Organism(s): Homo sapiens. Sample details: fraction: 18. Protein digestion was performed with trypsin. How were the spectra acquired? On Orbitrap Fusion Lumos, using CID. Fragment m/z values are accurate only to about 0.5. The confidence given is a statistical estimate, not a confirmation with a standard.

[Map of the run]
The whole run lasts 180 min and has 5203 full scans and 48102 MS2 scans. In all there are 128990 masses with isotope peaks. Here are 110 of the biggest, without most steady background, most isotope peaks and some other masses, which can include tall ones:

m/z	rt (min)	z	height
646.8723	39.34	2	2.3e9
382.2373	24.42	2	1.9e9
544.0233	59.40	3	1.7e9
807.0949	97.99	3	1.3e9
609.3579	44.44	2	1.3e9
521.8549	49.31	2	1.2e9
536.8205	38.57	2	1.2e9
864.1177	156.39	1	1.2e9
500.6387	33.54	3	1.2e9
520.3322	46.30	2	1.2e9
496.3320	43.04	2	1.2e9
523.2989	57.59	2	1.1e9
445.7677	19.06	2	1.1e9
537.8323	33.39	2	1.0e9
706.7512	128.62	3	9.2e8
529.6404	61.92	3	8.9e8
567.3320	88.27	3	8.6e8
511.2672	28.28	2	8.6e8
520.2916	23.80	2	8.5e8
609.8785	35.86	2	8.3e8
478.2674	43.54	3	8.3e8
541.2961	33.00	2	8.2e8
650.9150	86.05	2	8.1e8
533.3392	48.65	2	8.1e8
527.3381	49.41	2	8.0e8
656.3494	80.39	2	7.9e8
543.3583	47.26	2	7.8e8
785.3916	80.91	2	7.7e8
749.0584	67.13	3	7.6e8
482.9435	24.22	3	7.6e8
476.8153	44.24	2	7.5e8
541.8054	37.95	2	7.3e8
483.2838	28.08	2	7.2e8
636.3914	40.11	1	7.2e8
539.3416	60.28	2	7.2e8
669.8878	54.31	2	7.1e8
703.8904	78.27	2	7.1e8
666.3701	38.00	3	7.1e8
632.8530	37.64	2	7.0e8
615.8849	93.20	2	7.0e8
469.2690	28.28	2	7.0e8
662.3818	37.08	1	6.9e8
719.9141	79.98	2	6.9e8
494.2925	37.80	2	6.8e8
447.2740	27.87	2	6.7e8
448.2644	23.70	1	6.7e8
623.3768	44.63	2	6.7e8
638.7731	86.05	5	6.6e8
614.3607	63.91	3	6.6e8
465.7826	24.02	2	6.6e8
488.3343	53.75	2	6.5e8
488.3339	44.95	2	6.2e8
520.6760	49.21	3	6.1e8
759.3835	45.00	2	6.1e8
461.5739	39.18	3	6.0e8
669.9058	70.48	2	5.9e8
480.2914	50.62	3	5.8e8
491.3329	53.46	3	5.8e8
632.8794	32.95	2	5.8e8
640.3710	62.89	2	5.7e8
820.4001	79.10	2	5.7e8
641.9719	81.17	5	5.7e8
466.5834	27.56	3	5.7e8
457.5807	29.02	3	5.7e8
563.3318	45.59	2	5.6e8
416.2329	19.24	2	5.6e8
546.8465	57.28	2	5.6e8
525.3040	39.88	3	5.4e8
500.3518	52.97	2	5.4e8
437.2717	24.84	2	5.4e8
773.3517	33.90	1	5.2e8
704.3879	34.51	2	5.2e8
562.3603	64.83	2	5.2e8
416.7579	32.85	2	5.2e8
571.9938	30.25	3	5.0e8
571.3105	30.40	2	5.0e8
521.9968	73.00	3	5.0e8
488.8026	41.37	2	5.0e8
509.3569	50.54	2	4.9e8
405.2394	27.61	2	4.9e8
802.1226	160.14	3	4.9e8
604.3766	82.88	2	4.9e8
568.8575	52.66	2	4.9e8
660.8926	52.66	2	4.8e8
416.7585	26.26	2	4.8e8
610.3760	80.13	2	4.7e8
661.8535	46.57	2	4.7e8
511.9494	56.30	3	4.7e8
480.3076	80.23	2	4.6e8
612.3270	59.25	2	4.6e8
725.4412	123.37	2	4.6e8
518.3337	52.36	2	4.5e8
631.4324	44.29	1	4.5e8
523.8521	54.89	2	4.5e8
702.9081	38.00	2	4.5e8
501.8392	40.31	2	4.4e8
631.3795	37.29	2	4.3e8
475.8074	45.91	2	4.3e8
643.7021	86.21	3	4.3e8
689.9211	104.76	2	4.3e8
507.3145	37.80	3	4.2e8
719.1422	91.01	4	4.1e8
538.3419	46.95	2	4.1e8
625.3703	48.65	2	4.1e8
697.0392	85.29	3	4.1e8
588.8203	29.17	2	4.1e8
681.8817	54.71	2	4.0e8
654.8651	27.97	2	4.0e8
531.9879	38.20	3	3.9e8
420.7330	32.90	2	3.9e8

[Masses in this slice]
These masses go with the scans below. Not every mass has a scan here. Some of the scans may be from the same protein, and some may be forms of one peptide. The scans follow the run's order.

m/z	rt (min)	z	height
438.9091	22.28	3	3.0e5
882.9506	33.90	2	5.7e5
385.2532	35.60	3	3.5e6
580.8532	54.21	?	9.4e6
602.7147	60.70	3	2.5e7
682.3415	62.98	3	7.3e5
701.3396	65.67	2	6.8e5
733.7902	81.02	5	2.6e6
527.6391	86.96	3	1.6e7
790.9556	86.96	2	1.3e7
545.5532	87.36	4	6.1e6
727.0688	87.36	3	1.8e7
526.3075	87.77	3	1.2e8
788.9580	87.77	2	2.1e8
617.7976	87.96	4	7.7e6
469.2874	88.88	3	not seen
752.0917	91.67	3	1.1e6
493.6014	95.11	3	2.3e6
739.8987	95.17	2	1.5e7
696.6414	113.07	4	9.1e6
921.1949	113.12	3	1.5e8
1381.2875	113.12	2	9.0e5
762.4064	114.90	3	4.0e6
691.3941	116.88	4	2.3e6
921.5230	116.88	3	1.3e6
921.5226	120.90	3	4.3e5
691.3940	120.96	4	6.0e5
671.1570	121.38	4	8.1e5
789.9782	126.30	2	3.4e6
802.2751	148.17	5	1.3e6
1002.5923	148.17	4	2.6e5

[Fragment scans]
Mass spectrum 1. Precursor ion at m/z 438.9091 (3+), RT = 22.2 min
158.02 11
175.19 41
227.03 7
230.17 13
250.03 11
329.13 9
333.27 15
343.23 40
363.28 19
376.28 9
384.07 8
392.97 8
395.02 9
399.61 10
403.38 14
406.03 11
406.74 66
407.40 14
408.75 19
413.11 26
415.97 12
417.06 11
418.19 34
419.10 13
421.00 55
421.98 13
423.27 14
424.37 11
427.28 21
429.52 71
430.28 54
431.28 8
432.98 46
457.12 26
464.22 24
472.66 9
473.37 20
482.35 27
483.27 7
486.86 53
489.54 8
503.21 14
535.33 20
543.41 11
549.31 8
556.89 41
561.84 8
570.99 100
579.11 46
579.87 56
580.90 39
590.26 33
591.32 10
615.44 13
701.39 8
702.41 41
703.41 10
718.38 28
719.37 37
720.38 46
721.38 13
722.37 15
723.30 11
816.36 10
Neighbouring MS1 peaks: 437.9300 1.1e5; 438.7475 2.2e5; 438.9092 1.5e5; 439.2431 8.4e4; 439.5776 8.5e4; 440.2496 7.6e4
Matches: {"[+229.1629]-LRPESC[+57.0215]PAR": "very strong"}
Matched peaks: y1 at 175.19; y3 or b1 at 343.23; b4^2+ at 363.28; b5^2+ at 406.74; y7^2+ at 408.75; parent-18^3+ at 432.98; b2-17 at 482.35; b2-17 M+1 at 483.27; y8^2+ or b6^2+ at 486.86; y4 at 503.21; b7^2+ at 535.33; b8-18^2+ at 561.84; b8^2+ at 570.99; y5 at 590.26; y5 M+1 at 591.32; y6-18 at 701.39; y6 at 719.37; y7 at 816.36

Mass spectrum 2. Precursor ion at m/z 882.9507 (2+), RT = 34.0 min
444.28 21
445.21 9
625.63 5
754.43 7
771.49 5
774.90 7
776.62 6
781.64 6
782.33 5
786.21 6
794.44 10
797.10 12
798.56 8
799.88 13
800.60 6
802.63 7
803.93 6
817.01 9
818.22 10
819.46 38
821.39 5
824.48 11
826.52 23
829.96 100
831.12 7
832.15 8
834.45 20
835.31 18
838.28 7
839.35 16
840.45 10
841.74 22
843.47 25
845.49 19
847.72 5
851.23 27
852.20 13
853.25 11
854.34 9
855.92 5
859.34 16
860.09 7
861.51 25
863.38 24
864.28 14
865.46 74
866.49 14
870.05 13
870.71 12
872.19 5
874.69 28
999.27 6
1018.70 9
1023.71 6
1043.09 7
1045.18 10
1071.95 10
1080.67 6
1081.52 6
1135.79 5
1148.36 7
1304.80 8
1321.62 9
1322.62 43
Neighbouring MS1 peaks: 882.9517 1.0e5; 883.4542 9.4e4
Matches: no peptide assigned

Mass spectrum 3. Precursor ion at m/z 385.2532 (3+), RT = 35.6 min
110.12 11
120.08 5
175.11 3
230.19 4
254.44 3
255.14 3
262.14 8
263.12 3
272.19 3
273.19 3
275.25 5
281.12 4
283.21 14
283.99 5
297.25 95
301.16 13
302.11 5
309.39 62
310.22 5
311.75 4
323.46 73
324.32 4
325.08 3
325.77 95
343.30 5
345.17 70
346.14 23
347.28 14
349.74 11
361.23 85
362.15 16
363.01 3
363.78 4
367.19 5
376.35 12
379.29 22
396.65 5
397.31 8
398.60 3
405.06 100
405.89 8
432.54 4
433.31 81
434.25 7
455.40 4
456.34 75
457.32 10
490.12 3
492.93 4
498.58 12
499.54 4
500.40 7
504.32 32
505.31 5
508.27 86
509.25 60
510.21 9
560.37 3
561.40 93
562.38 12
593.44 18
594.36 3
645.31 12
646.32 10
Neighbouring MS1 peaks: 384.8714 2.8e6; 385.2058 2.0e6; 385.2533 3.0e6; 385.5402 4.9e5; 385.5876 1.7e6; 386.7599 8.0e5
Matches: {"[+229.1629]-IIHGAGK[+229.1629]": "very strong"}
Matched peaks: immonium H at 110.12; b3^2+ at 297.25; b4^2+ at 325.77; b1 at 343.30; y5^2+ at 349.74; b5^2+ at 361.23; y1 at 376.35; parent-18^3+ at 379.29; y2 at 433.31; y2 M+1 at 434.25; b2 at 456.34; b2 M+1 at 457.32; y3 at 504.32; y3 M+1 at 505.31; y4 at 561.40; y4 M+1 at 562.38; b3 at 593.44; b3 M+1 at 594.36

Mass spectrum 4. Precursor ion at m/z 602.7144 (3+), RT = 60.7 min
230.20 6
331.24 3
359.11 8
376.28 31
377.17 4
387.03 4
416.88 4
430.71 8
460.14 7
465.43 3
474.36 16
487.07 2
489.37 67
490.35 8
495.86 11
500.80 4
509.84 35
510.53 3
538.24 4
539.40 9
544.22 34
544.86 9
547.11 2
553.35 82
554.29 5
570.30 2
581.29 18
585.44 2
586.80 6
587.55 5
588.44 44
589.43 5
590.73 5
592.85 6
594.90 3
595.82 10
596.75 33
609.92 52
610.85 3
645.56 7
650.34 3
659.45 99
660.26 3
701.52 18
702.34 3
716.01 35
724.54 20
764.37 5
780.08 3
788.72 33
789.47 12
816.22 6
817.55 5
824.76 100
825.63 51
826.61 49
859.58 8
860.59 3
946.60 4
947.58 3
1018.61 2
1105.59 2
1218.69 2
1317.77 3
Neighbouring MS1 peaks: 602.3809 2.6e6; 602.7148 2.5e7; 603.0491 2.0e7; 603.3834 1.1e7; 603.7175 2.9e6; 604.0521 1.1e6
Matches: {"[+229.1629]-EK[+229.1629]GSSASLVLK[+229.1629]": "very strong"}
Matched peaks: a1 at 331.24; y1 at 376.28; y1 M+1 at 377.17; b4^2+ or y6^2+ at 430.71; y2 at 489.37; y2 M+1 at 490.35; b6-18^2+ at 500.80; b6^2+ at 509.84; b7^2+ at 553.35; y3 at 588.44; y3 M+1 at 589.43; parent-18^3+ at 596.75; b8^2+ at 609.92; b9-18^2+ at 650.34; b9^2+ at 659.45; y4 at 701.52; y4 M+1 at 702.34; b10^2+ at 716.01; y10^2+ at 724.54; y5 at 788.72; y6 at 859.58; y7 at 946.60; b5 at 947.58; b6 at 1018.61; b7 at 1105.59; b8 at 1218.69; b9 at 1317.77

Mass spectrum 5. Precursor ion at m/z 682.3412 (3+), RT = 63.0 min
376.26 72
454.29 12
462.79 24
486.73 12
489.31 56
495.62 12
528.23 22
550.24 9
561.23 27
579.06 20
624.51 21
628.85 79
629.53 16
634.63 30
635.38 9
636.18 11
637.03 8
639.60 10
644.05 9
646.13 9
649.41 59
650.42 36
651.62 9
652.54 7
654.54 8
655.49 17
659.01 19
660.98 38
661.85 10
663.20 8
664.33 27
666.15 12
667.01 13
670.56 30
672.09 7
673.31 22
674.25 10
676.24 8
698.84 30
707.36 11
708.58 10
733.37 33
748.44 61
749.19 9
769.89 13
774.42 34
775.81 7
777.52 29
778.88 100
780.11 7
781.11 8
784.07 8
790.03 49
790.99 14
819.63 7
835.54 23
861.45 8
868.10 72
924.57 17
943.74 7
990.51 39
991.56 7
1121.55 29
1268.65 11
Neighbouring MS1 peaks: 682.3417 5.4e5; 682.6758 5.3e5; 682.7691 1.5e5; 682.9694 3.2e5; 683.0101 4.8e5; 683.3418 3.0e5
Matches: {"[+229.1629]-TVNTESEMM[+15.9949]QC[+57.0215]LK[+229.1629]": "very strong"}
Matched peaks: y1 at 376.26; y5^2+ at 462.79; b7-18^2+ at 486.73; y2 at 489.31; y6^2+ at 528.23; b8^2+ at 561.23; b9^2+ at 634.63; y8^2+ at 636.18; y3 at 649.41; b10^2+ at 698.84; b11-18^2+ at 769.89; b5 at 774.42; y4 at 777.52; b11^2+ at 778.88; b12^2+ at 835.54; b6 at 861.45; y5 at 924.57; b7 at 990.51; b7 M+1 at 991.56; b8 at 1121.55; b9 at 1268.65

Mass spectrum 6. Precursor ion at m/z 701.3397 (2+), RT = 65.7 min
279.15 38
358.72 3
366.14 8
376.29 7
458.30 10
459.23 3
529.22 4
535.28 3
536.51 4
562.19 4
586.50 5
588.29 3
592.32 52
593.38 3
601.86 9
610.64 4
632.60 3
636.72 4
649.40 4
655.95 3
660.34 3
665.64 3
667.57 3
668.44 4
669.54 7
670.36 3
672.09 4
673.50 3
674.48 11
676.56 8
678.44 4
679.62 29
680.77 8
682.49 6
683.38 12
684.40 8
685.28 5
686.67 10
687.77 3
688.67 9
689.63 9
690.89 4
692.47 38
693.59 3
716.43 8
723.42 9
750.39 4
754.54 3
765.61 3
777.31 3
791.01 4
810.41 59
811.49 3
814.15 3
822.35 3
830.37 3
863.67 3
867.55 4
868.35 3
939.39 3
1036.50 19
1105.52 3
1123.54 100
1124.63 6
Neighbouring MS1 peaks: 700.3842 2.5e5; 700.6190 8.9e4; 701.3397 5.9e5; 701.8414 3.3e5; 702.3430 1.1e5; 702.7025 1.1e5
Matches: {"[+229.1629]-TGFSTSPESPY": "very strong"}
Matched peaks: y2 at 279.15; y3 at 366.14; b3 at 535.28; y5 at 592.32; y5 M+1 at 593.38; parent-18^2+ at 692.47; b5 at 723.42; b6 at 810.41; b6 M+1 at 811.49; b8 at 1036.50; b9-18 at 1105.52; b9 at 1123.54; b9 M+1 at 1124.63

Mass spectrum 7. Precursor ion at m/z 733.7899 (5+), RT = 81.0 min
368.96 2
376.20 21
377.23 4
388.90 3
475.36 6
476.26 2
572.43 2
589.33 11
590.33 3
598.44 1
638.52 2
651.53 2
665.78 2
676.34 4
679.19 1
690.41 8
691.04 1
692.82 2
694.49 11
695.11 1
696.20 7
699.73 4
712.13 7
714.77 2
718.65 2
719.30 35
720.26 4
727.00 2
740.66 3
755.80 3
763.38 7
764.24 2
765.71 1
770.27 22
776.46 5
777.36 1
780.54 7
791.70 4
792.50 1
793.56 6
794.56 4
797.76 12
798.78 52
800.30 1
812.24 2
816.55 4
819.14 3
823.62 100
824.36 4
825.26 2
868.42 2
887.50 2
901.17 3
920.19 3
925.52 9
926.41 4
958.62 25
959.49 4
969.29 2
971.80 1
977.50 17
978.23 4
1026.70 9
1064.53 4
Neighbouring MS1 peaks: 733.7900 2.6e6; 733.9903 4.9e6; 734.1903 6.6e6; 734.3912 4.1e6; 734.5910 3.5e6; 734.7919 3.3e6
Matches: no peptide assigned

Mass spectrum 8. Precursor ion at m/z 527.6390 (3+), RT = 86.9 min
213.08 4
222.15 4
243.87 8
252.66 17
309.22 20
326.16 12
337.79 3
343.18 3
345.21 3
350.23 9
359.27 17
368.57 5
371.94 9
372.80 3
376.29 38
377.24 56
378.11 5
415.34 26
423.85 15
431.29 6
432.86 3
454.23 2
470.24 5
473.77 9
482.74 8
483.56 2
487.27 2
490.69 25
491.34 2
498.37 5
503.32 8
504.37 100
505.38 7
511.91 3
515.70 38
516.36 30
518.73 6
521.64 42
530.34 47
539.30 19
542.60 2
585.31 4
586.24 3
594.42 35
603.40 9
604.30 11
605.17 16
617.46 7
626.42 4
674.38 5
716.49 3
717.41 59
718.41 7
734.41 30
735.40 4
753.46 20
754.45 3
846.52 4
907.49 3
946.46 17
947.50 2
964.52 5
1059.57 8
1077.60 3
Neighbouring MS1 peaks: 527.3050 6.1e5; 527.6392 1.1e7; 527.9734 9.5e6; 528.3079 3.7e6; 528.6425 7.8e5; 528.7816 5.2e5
Matches: {"[+229.1629]-SADTLW[+3.9949]GIQK[+229.1629]": "strong"}
Matched peaks: y3^2+ at 309.22; y4^2+ at 337.79; b5-18^2+ at 350.23; b5^2+ or y1-17 at 359.27; y1 at 376.29; y5^2+ at 432.86; b6^2+ at 454.23; b7-18^2+ at 473.77; b7^2+ at 482.74; y2-17 at 487.27; b3 at 503.32; y2 at 504.37; y2 M+1 at 505.38; parent-18^3+ at 521.64; b8-18^2+ at 530.34; b8^2+ at 539.30; b9-18^2+ at 594.42; b9^2+ at 603.40; b4 at 604.30; y3 at 617.46; y4 at 674.38; b5 at 717.41; b5 M+1 at 718.41; b6 at 907.49; b7-18 at 946.46; b7-18 M+1 at 947.50; b7 at 964.52; b8-18 at 1059.57; b8 at 1077.60

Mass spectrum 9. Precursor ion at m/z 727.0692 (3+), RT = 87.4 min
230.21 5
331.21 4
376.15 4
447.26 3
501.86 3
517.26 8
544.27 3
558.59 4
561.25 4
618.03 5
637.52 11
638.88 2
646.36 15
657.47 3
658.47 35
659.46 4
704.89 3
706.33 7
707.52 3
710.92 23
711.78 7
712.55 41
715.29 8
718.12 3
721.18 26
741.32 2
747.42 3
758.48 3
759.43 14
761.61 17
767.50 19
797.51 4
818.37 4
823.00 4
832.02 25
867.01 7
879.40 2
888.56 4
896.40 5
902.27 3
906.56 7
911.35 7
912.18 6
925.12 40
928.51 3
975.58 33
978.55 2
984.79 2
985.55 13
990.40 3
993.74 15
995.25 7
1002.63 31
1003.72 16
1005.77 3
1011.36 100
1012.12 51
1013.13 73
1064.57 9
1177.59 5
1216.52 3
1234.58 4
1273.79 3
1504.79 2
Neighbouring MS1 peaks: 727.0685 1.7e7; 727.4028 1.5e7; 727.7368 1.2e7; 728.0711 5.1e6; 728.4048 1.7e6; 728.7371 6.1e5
Matches: {"[+229.1629]-TGEEIFGTIGMRPNAK[+229.1629]": "very strong"}
Matched peaks: b1 at 331.21; y2 at 447.26; y7^2+ at 501.86; b3 at 517.26; y8^2+ at 558.59; y3 at 561.25; b10^2+ at 618.03; y10^2+ at 637.52; b4 at 646.36; y4 at 658.47; y4 M+1 at 659.46; y11^2+ at 710.92; parent-18^3+ at 721.18; y12-18^2+ at 758.48; b5 at 759.43; b12^2+ at 761.61; y12^2+ at 767.50; y5-17 at 797.51; y13-18^2+ at 823.00; y13^2+ at 832.02; b14^2+ at 867.01; b6 at 906.56; y15^2+ at 925.12; y6-17 at 928.51; y7-17 at 985.55; y7 at 1002.63; y7 M+1 at 1003.72; b8 at 1064.57; b9 at 1177.59; b10 at 1234.58; y10 at 1273.79; b12-17 at 1504.79

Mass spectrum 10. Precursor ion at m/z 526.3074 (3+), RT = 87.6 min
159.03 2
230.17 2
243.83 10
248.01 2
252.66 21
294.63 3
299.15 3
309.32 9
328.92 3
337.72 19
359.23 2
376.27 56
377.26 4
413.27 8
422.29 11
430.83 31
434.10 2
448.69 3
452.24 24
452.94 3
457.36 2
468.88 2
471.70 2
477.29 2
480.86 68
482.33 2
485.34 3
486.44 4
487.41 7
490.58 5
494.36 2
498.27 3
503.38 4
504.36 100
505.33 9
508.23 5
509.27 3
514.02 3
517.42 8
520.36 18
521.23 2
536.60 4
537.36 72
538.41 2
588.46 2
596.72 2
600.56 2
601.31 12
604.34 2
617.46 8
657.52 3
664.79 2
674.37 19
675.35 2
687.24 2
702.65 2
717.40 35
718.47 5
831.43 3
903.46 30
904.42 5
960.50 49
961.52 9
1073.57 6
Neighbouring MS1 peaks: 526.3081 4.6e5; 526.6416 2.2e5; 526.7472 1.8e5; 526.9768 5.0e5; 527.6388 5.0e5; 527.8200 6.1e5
Against scan 8, this peptide measures about 3.99 Da lighter. The peaks in common include scan 8's b4, b5, y1, y2, y3, y3^2+, y4 and y4^2+. Moved by the same mass, divided by the ion's charge: that scan's b6 to 903.46, b6^2+ to 452.24, b7 to 960.50, b7^2+ to 480.86, b8 to 1073.57.
Matches: {"[+229.1629]-SADTLWGIQK[+229.1629]": "very strong"}
Matched peaks: y3^2+ at 309.32; y4^2+ at 337.72; y1 at 376.27; y1 M+1 at 377.26; y5^2+ at 430.83; b6^2+ at 452.24; b7-18^2+ at 471.70; b7^2+ at 480.86; b3-18 at 485.34; b3 at 503.38; y2 at 504.36; y2 M+1 at 505.33; parent-18^3+ at 520.36; b8^2+ at 537.36; b9^2+ at 601.31; b4 at 604.34; y3 at 617.46; y4 at 674.37; y4 M+1 at 675.35; b5 at 717.40; b5 M+1 at 718.47; b6 at 903.46; b6 M+1 at 904.42; b7 at 960.50; b7 M+1 at 961.52; b8 at 1073.57

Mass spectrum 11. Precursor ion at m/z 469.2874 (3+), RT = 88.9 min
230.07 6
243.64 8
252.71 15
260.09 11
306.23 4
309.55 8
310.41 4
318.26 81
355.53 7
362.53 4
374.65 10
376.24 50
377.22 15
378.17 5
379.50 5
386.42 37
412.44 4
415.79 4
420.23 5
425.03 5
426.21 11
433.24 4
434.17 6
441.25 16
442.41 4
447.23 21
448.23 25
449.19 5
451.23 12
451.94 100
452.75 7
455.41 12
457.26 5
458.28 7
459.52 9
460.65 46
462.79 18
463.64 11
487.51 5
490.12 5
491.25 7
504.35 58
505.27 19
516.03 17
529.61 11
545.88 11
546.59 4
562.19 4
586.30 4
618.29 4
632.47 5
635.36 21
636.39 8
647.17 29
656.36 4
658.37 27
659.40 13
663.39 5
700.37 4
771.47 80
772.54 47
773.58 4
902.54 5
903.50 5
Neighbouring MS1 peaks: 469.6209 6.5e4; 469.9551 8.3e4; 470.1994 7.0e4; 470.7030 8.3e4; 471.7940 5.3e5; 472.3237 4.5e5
Matches: {"[+229.1629]-VTDIIMQK[+229.1629]": "strong"}
Matched peaks: y2^2+ at 252.71; y3^2+ at 318.26; y4^2+ at 374.65; y1 at 376.24; y1 M+1 at 377.22; b5^2+ at 386.42; b6^2+ at 451.94; y2 at 504.35; y2 M+1 at 505.27; b7^2+ at 516.03; y3-17 at 618.29; y3 at 635.36; y3 M+1 at 636.39; b4 at 658.37; b4 M+1 at 659.40; b5 at 771.47; b5 M+1 at 772.54; b6 at 902.54

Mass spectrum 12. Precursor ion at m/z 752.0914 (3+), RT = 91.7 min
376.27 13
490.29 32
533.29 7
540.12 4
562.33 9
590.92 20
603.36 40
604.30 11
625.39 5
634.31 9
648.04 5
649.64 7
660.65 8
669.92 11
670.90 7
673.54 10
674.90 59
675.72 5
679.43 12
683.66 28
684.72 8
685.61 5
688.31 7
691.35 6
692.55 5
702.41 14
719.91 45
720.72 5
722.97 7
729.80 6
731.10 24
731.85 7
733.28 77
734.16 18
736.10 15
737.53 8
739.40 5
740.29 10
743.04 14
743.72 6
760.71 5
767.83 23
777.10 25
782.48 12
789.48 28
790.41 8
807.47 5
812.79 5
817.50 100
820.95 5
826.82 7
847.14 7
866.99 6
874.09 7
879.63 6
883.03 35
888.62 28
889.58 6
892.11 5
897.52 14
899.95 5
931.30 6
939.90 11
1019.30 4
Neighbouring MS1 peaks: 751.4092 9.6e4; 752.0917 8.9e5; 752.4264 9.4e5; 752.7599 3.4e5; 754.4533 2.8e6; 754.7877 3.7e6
Matches: {"[+229.1629]-C[+57.0215]AIVSHPADSVVSVLNK[+229.1629]": "very strong"}
Matched peaks: y1 at 376.27; y2 at 490.29; b8^2+ at 533.29; b9^2+ at 590.92; y3 at 603.36; y3 M+1 at 604.30; b10^2+ at 634.31; b11-18^2+ at 674.90; y11^2+ at 679.43; y4 at 702.41; b12^2+ at 733.28; b13^2+ at 777.10; y13-18^2+ at 782.48; y5 at 789.48; y5 M+1 at 790.41; b14-18^2+ at 817.50; b15^2+ at 883.03; y6 at 888.62; y6 M+1 at 889.58; b6 or y15^2+ at 897.52; b16^2+ at 939.90

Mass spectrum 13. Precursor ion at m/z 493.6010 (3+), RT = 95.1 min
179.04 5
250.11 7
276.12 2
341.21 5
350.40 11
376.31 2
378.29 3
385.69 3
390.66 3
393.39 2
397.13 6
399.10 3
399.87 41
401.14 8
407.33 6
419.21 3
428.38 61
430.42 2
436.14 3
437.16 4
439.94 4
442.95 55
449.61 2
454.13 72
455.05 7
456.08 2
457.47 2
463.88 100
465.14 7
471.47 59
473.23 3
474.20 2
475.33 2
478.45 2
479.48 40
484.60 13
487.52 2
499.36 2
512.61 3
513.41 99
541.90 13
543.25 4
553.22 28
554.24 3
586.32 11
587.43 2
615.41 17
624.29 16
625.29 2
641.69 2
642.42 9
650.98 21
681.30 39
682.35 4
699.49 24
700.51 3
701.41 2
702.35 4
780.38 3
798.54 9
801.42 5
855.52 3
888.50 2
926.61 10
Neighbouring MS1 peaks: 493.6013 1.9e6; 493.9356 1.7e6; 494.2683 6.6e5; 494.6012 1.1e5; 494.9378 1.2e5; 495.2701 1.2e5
Matches: {"[+229.1629]-ITVVGVGAVGM[+15.9949]AC[+57.0215]": "very strong"}
Matched peaks: y1 at 179.04; y2 at 250.11; b5^2+ at 350.40; y3 at 397.13; b6^2+ at 399.87; b7^2+ at 428.38; y4-18 at 436.14; y4 at 454.13; y4 M+1 at 455.05; b8^2+ at 463.88; b9^2+ at 513.41; b10^2+ at 541.90; y5 at 553.22; y5 M+1 at 554.24; b11^2+ at 615.41; y6 at 624.29; y6 M+1 at 625.29; b4 at 642.42; b12^2+ at 650.98; y7 at 681.30; y7 M+1 at 682.35; b5 at 699.49; b5 M+1 at 700.51; y8 at 780.38; b6 at 798.54; b7 at 855.52; b8 at 926.61

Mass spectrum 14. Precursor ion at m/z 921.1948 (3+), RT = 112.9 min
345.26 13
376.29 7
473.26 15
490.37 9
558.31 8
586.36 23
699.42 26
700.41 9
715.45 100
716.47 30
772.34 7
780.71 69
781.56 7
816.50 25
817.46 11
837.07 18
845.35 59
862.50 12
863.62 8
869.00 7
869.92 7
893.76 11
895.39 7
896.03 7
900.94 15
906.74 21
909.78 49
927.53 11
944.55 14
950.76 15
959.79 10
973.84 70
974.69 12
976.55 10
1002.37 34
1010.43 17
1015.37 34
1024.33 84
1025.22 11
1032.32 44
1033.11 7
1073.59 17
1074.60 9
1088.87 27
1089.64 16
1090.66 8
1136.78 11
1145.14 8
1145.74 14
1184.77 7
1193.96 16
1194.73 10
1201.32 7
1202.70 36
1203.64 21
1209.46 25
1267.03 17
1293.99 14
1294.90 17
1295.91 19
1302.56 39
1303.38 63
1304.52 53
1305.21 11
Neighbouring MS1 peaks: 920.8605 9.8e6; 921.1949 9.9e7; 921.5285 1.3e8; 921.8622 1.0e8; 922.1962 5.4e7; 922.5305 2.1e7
Matches: {"[+229.1629]-DQLIYNLLK[+229.1629]EEQTPQNK[+229.1629]": "very strong"}
Matched peaks: b1 at 345.26; y1 at 376.29; b2 at 473.26; y2 at 490.37; b3 at 586.36; b4 at 699.42; b4 M+1 at 700.41; y4 at 715.45; y4 M+1 at 716.47; y9^2+ or b9^2+ at 780.71; y5 at 816.50; y5 M+1 at 817.46; y10^2+ at 837.07; b10^2+ at 845.35; b5 at 862.50; b5 M+1 at 863.62; y11^2+ at 893.76; b11^2+ at 909.78; y6-17 at 927.53; y6 at 944.55; y12^2+ at 950.76; b12^2+ at 973.84; b6 at 976.55; b13^2+ at 1024.33; y13^2+ at 1032.32; y7 at 1073.59; y7 M+1 at 1074.60; y14^2+ at 1088.87; b15^2+ at 1136.78; y15^2+ at 1145.14; b16^2+ at 1193.96; b8 or y8 at 1202.70; y16^2+ at 1209.46

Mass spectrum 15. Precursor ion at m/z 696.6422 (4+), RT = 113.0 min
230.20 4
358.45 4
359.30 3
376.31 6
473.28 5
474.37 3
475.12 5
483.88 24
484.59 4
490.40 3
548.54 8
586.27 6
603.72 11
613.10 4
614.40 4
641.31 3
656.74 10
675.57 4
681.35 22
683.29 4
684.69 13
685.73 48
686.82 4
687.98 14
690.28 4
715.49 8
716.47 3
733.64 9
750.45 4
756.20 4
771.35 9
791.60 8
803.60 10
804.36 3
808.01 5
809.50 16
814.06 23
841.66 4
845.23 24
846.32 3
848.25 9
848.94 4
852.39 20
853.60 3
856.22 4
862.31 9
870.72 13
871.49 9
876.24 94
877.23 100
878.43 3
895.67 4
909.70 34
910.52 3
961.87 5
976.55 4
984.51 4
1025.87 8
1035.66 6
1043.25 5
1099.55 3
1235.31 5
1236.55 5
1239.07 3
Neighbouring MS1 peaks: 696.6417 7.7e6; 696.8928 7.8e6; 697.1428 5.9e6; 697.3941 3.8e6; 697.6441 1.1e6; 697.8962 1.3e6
Matches: no peptide assigned

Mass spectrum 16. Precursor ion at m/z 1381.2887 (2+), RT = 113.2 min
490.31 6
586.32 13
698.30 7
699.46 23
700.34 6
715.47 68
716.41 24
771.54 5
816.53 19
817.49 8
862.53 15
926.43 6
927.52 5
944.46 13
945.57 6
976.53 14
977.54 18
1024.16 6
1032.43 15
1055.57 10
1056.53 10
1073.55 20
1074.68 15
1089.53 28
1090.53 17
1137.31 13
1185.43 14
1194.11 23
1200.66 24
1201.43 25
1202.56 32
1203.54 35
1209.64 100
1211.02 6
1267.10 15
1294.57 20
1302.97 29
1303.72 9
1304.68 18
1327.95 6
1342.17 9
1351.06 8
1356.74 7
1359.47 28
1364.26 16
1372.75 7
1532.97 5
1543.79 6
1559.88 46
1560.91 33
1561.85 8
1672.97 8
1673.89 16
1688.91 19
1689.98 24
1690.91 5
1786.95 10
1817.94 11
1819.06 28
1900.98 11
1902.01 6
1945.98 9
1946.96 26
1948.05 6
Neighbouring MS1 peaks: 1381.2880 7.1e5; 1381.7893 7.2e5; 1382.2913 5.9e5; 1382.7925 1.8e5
The same neutral mass as scan 14, in a different charge state and at about the same time. The peaks in common include that scan's b6, b13^2+, y2, y4, y5, y6, y7 and y16^2+.
Matches: {"[+229.1629]-DQLIYNLLK[+229.1629]EEQTPQNK[+229.1629]": "very strong"}
Matched peaks: y2 at 490.31; b3 at 586.32; y4-17 at 698.30; b4 at 699.46; b4 M+1 at 700.34; y4 at 715.47; y4 M+1 at 716.41; y5 at 816.53; y5 M+1 at 817.49; b5 at 862.53; y6-18 at 926.43; y6 at 944.46; y6 M+1 at 945.57; b6 at 976.53; b13^2+ at 1024.16; y7-18 at 1055.57; y7-17 at 1056.53; y7 at 1073.55; y7 M+1 at 1074.68; b7 at 1089.53; b7 M+1 at 1090.53; y8 at 1202.56; y16^2+ at 1209.64; y9 at 1559.88; y9 M+1 at 1560.91; y10 at 1672.97; b10 at 1688.91; b10 M+1 at 1689.98; b11 at 1817.94; b12 at 1945.98

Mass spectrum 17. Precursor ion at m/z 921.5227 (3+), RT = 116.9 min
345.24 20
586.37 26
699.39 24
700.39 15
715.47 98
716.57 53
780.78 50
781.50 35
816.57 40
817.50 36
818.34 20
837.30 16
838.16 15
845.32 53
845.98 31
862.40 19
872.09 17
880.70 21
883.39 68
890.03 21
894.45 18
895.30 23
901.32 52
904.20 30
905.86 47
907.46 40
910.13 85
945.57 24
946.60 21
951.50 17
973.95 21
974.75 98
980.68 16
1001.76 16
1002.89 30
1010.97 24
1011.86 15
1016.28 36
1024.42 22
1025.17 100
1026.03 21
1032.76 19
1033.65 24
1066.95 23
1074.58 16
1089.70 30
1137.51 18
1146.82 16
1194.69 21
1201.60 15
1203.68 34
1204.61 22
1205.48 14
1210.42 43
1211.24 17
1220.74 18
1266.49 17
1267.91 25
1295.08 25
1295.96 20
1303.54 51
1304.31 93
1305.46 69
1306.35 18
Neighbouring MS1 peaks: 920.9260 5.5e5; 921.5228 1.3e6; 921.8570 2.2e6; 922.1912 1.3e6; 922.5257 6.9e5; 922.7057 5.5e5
Relative to scan 16, this peptide measures about 0.98 Da heavier. The peaks in common include scan 16's b3, b4, b5, b7, y4 and y5.
Matches: {"[+229.1629]-DQLIYNLLK[+229.1629]EEQ[+0.9840]TPQNK[+229.1629]": "weak", "[+229.1629]-DQLIYNLLK[+229.1629]EEQTPQN[+0.9840]K[+229.1629]": "very weak", "[+229.1629]-DQLIYNLLK[+229.1629]EEQTPQ[+0.9840]NK[+229.1629]": "very weak"}
The site of the modification is ambiguous.
Matched peaks (first sequence): b1 at 345.24; b3 at 586.37; b4 at 699.39; y4 at 715.47; y4 M+1 at 716.57; b9^2+ at 780.78; y5 at 816.57; b10^2+ at 845.32; b5 at 862.40; y11^2+ at 894.45; y6 at 945.57; y12^2+ at 951.50; y13^2+ at 1032.76; y7 at 1074.58; b7 at 1089.70; b15^2+ or y15-17^2+ at 1137.51; y8 at 1203.68; y8 M+1 at 1204.61

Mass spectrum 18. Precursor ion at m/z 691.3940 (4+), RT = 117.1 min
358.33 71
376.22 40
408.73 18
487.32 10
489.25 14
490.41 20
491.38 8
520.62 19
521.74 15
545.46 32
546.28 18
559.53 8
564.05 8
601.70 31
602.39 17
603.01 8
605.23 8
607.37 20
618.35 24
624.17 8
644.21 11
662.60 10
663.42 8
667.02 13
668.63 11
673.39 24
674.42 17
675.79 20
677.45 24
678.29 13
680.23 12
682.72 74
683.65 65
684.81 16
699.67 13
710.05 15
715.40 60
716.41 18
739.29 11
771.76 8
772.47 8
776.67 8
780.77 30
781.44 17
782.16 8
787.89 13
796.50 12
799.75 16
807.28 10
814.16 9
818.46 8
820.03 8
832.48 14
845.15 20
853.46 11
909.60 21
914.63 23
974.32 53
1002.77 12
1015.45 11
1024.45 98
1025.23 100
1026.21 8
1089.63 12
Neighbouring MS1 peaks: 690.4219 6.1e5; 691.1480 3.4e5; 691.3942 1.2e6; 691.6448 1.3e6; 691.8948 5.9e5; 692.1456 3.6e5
Relative to scan 16, this peptide measures about 0.98 Da heavier. Shared peaks include scan 16's b7, b13^2+, y2 and y4.
Matches: {"[+229.1629]-DQLIYNLLK[+229.1629]EEQ[+0.9840]TPQNK[+229.1629]": "moderate", "[+229.1629]-DQLIYN[+0.9840]LLK[+229.1629]EEQTPQNK[+229.1629]": "very weak"}
The site of the modification is ambiguous.
Matched peaks (first sequence): y1-18 or y4^2+ at 358.33; y1 at 376.22; y5^2+ at 408.73; y2 at 490.41; y2 M+1 at 491.38; b7^2+ at 545.46; b8^2+ at 601.70; y3 at 618.35; y4 at 715.40; y4 M+1 at 716.41; b9^2+ or y9^2+ at 780.77; b10^2+ at 845.15; b11^2+ at 909.60; b12^2+ at 974.32; b13^2+ at 1024.45; b7 at 1089.63

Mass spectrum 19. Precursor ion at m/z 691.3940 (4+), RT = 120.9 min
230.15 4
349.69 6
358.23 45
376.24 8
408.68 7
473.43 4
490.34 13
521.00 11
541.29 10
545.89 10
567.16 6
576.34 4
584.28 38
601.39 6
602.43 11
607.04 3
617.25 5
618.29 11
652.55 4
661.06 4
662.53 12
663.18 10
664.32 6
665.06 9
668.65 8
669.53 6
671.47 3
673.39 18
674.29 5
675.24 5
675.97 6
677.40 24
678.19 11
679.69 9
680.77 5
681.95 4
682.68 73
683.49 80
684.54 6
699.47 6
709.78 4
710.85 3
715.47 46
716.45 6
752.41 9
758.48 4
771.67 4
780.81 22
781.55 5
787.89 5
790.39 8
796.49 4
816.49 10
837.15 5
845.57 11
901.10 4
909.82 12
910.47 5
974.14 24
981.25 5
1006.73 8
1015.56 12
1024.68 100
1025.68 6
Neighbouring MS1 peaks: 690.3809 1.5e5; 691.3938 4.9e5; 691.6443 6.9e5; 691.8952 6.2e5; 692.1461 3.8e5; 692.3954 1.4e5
Relative to scan 16, the neutral mass is about 0.98 Da heavier. The peaks in common include that scan's b4, y2, y4 and y5.
Matches: {"[+229.1629]-DQLIYN[+0.9840]LLK[+229.1629]EEQTPQNK[+229.1629]": "strong"}
Matched peaks: y1-18 or y4^2+ at 358.23; y1 at 376.24; y2 at 490.34; y9^3+ at 521.00; b7^2+ at 545.89; y3-17 at 601.39; y3 at 618.29; b4 at 699.47; y4 at 715.47; y4 M+1 at 716.45; y9^2+ or b9^2+ at 780.81; y5 at 816.49; b10^2+ or b5-17 at 845.57; b12^2+ at 974.14; b13-18^2+ at 1015.56; b13^2+ at 1024.68

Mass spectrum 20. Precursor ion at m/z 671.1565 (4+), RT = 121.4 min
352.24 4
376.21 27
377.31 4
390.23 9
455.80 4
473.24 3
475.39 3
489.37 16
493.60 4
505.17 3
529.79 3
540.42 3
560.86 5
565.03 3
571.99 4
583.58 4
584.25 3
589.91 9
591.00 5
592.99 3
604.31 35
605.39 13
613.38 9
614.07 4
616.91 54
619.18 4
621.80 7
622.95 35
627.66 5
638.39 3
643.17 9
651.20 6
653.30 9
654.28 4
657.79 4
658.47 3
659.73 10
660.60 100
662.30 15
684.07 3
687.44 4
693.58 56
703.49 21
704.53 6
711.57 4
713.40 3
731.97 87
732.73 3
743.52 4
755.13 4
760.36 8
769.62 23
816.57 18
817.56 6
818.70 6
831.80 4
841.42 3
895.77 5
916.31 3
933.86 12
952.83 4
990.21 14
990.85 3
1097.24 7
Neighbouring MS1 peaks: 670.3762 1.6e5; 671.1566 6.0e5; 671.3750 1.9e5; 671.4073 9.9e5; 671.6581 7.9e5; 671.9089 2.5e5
Matches: {"[+229.1629]-VAIEHLDK[+229.1629]ISDSVLVDIK[+229.1629]": "very strong"}
Matched peaks: y1 at 376.21; y1 M+1 at 377.31; b5^2+ at 390.23; y2 at 489.37; b12^3+ at 589.91; y3 at 604.31; y3 M+1 at 605.39; b13^3+ at 622.95; y10^2+ at 659.73; b14^3+ at 660.60; b15^3+ at 693.58; y4 at 703.49; y4 M+1 at 704.53; b16^3+ at 731.97; b17^3+ at 769.62; y5 at 816.57; y5 M+1 at 817.56; b13^2+ at 933.86; b14^2+ at 990.21; b16^2+ at 1097.24

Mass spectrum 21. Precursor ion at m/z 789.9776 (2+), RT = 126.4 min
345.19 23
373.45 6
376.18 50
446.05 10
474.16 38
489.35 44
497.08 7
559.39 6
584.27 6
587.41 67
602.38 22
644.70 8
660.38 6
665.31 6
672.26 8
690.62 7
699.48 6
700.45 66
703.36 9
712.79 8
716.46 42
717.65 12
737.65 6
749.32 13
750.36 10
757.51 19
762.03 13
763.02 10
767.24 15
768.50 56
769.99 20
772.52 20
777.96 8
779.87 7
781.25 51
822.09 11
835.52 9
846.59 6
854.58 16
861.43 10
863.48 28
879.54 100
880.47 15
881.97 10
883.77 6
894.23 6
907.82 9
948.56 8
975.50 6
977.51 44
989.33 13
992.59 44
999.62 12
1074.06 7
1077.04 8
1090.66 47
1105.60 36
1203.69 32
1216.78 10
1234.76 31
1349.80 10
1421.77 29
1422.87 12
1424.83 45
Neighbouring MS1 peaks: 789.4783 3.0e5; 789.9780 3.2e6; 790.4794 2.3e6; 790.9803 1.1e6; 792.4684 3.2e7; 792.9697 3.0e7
Compared with scan 14, the neutral mass is about 1182.62 Da lighter. Recurring here: that scan's b1 and y1. Shifted by that mass, divided by the ion's charge: that scan's y14^2+ to 497.08 (y6^2+ here).
Matches: {"[+229.1629]-DQ[+0.9840]LIYNLLK[+229.1629]": "very strong"}
Matched peaks: b1 at 345.19; y1 at 376.18; b2 at 474.16; y2 at 489.35; y6^2+ at 497.08; a3 at 559.39; b3 at 587.41; y3 at 602.38; y4-17 at 699.48; b4 at 700.45; y4 at 716.46; y4 M+1 at 717.65; parent-18^2+ at 781.25; b5 at 863.48; y5 at 879.54; y5 M+1 at 880.47; y6-17 at 975.50; b6 at 977.51; y6 at 992.59; b7 at 1090.66; y7 at 1105.60; b8 at 1203.69; y8-18 at 1216.78; y8 at 1234.76

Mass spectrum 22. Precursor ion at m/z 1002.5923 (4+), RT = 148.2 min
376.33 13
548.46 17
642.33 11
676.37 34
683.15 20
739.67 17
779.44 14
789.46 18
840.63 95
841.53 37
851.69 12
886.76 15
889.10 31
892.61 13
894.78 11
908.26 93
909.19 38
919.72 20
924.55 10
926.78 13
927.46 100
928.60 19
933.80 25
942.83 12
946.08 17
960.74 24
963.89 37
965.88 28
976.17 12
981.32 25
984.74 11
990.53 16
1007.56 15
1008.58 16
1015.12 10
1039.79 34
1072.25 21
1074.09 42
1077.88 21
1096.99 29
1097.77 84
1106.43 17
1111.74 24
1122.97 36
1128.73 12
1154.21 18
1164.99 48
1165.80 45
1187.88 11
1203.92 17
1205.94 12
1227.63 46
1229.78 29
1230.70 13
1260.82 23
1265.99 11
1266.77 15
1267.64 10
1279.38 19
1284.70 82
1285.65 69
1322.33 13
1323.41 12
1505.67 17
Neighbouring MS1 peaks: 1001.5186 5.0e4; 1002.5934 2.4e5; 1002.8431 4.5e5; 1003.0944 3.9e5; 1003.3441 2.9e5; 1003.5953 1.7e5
Against scan 20, the neutral mass is about 1325.74 Da heavier. Shared peaks include that scan's b13^2+, b16^2+ and y1. Moved by the same mass, divided by the ion's charge: scan 20's y10^2+ to 1322.33 (y20^2+ here).
Matches: {"[+229.1629]-VAIEHLDK[+229.1629]ISDSVLVDIK[+229.1629]DTEPLIQTAK[+229.1629]": "very strong"}
Matched peaks: y1 at 376.33; y3 at 548.46; b4 at 642.33; y4 at 676.37; b8^2+ at 683.15; b9^2+ at 739.67; b5 at 779.44; y5 at 789.46; b11^2+ at 840.63; y11^2+ at 851.69; b6 at 892.61; y12^2+ at 908.26; b13^2+ at 933.80; b20^3+ at 960.74; b14-18^2+ at 981.32; b14^2+ or b7-17 at 990.53; b7 at 1007.56; y14^2+ at 1015.12; b15^2+ at 1039.79; b16^2+ at 1096.99; y8-17 or b24^3+ at 1111.74; y24^3+ at 1122.97; y8 at 1128.73; y17^2+ at 1164.99; b26^3+ at 1187.88; y9 at 1229.78; y9 M+1 at 1230.70; y19^2+ at 1265.99; y20^2+ at 1322.33

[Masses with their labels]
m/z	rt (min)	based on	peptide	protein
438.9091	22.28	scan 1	[+229.1629]-LRPESC[+57.0215]PAR	AGRN
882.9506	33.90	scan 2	no label	-
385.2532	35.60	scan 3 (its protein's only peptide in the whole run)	[+229.1629]-IIHGAGK[+229.1629]	ZBTB7B (rests on one peptide)
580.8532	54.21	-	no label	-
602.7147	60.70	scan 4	[+229.1629]-EK[+229.1629]GSSASLVLK[+229.1629]	SLC25A3
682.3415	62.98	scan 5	[+229.1629]-TVNTESEMM[+15.9949]QC[+57.0215]LK[+229.1629]	KIF21A
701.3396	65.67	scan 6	[+229.1629]-TGFSTSPESPY	PRMT1
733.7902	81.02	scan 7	no label	-
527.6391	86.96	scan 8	[+229.1629]-SADTLW[+3.9949]GIQK[+229.1629]	LDHA
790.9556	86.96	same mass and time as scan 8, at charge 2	[+229.1629]-SADTLW[+3.9949]GIQK[+229.1629]	LDHA
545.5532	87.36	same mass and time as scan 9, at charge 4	[+229.1629]-TGEEIFGTIGMRPNAK[+229.1629]	PRMT1
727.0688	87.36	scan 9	[+229.1629]-TGEEIFGTIGMRPNAK[+229.1629]	PRMT1
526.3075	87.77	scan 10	[+229.1629]-SADTLWGIQK[+229.1629]	LDHA
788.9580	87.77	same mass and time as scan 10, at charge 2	[+229.1629]-SADTLWGIQK[+229.1629]	LDHA
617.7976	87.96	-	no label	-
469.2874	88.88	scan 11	[+229.1629]-VTDIIMQK[+229.1629]	KIF21A
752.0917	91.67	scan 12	[+229.1629]-C[+57.0215]AIVSHPADSVVSVLNK[+229.1629]	SLC25A3
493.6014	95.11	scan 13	[+229.1629]-ITVVGVGAVGM[+15.9949]AC[+57.0215]	LDHA
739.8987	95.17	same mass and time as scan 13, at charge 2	[+229.1629]-ITVVGVGAVGM[+15.9949]AC[+57.0215]	LDHA
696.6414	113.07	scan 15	no label	-
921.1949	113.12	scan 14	[+229.1629]-DQLIYNLLK[+229.1629]EEQTPQNK[+229.1629]	LDHA
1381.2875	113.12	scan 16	[+229.1629]-DQLIYNLLK[+229.1629]EEQTPQNK[+229.1629]	LDHA
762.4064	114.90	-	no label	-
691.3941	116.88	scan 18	[+229.1629]-DQLIYNLLK[+229.1629]EEQ[+0.9840]TPQNK[+229.1629] (site uncertain)	LDHA
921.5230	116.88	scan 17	[+229.1629]-DQLIYNLLK[+229.1629]EEQ[+0.9840]TPQNK[+229.1629] (site uncertain)	LDHA
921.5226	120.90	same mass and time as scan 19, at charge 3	[+229.1629]-DQLIYN[+0.9840]LLK[+229.1629]EEQTPQNK[+229.1629]	LDHA
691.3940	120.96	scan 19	[+229.1629]-DQLIYN[+0.9840]LLK[+229.1629]EEQTPQNK[+229.1629]	LDHA
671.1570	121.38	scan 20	[+229.1629]-VAIEHLDK[+229.1629]ISDSVLVDIK[+229.1629]	CCT5
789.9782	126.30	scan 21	[+229.1629]-DQ[+0.9840]LIYNLLK[+229.1629]	LDHA
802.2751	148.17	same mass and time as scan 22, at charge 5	[+229.1629]-VAIEHLDK[+229.1629]ISDSVLVDIK[+229.1629]DTEPLIQTAK[+229.1629]	CCT5
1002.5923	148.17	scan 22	[+229.1629]-VAIEHLDK[+229.1629]ISDSVLVDIK[+229.1629]DTEPLIQTAK[+229.1629]	CCT5

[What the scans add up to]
- Scans 4 and 12: 2 peptides of Solute carrier family 25 member 3 (SLC25A3, Q00325). These scans cover residues 277-304 of its 362 residues.
- Scans 5 and 11: 2 peptides of Kinesin-like protein KIF21A (KIF21A, Q7Z4S6). These scans cover residues 194-206 and 930-937 of its 1674 residues.
- Scans 6 and 9: 2 peptides of Protein arginine N-methyltransferase 1 (PRMT1, Q99873). These scans cover residues 299-309 and 327-342 of its 371 residues.
- Scans 8, 10, 13, 14, 16, 17, 18, 19 and 21: 4 peptides of L-lactate dehydrogenase A chain (LDHA, P00338). These scans cover residues 6-35 and 319-328 of its 332 residues.
- Scans 20 and 22: 2 peptides of T-complex protein 1 subunit epsilon (CCT5, P48643). These scans cover residues 143-170 of its 541 residues.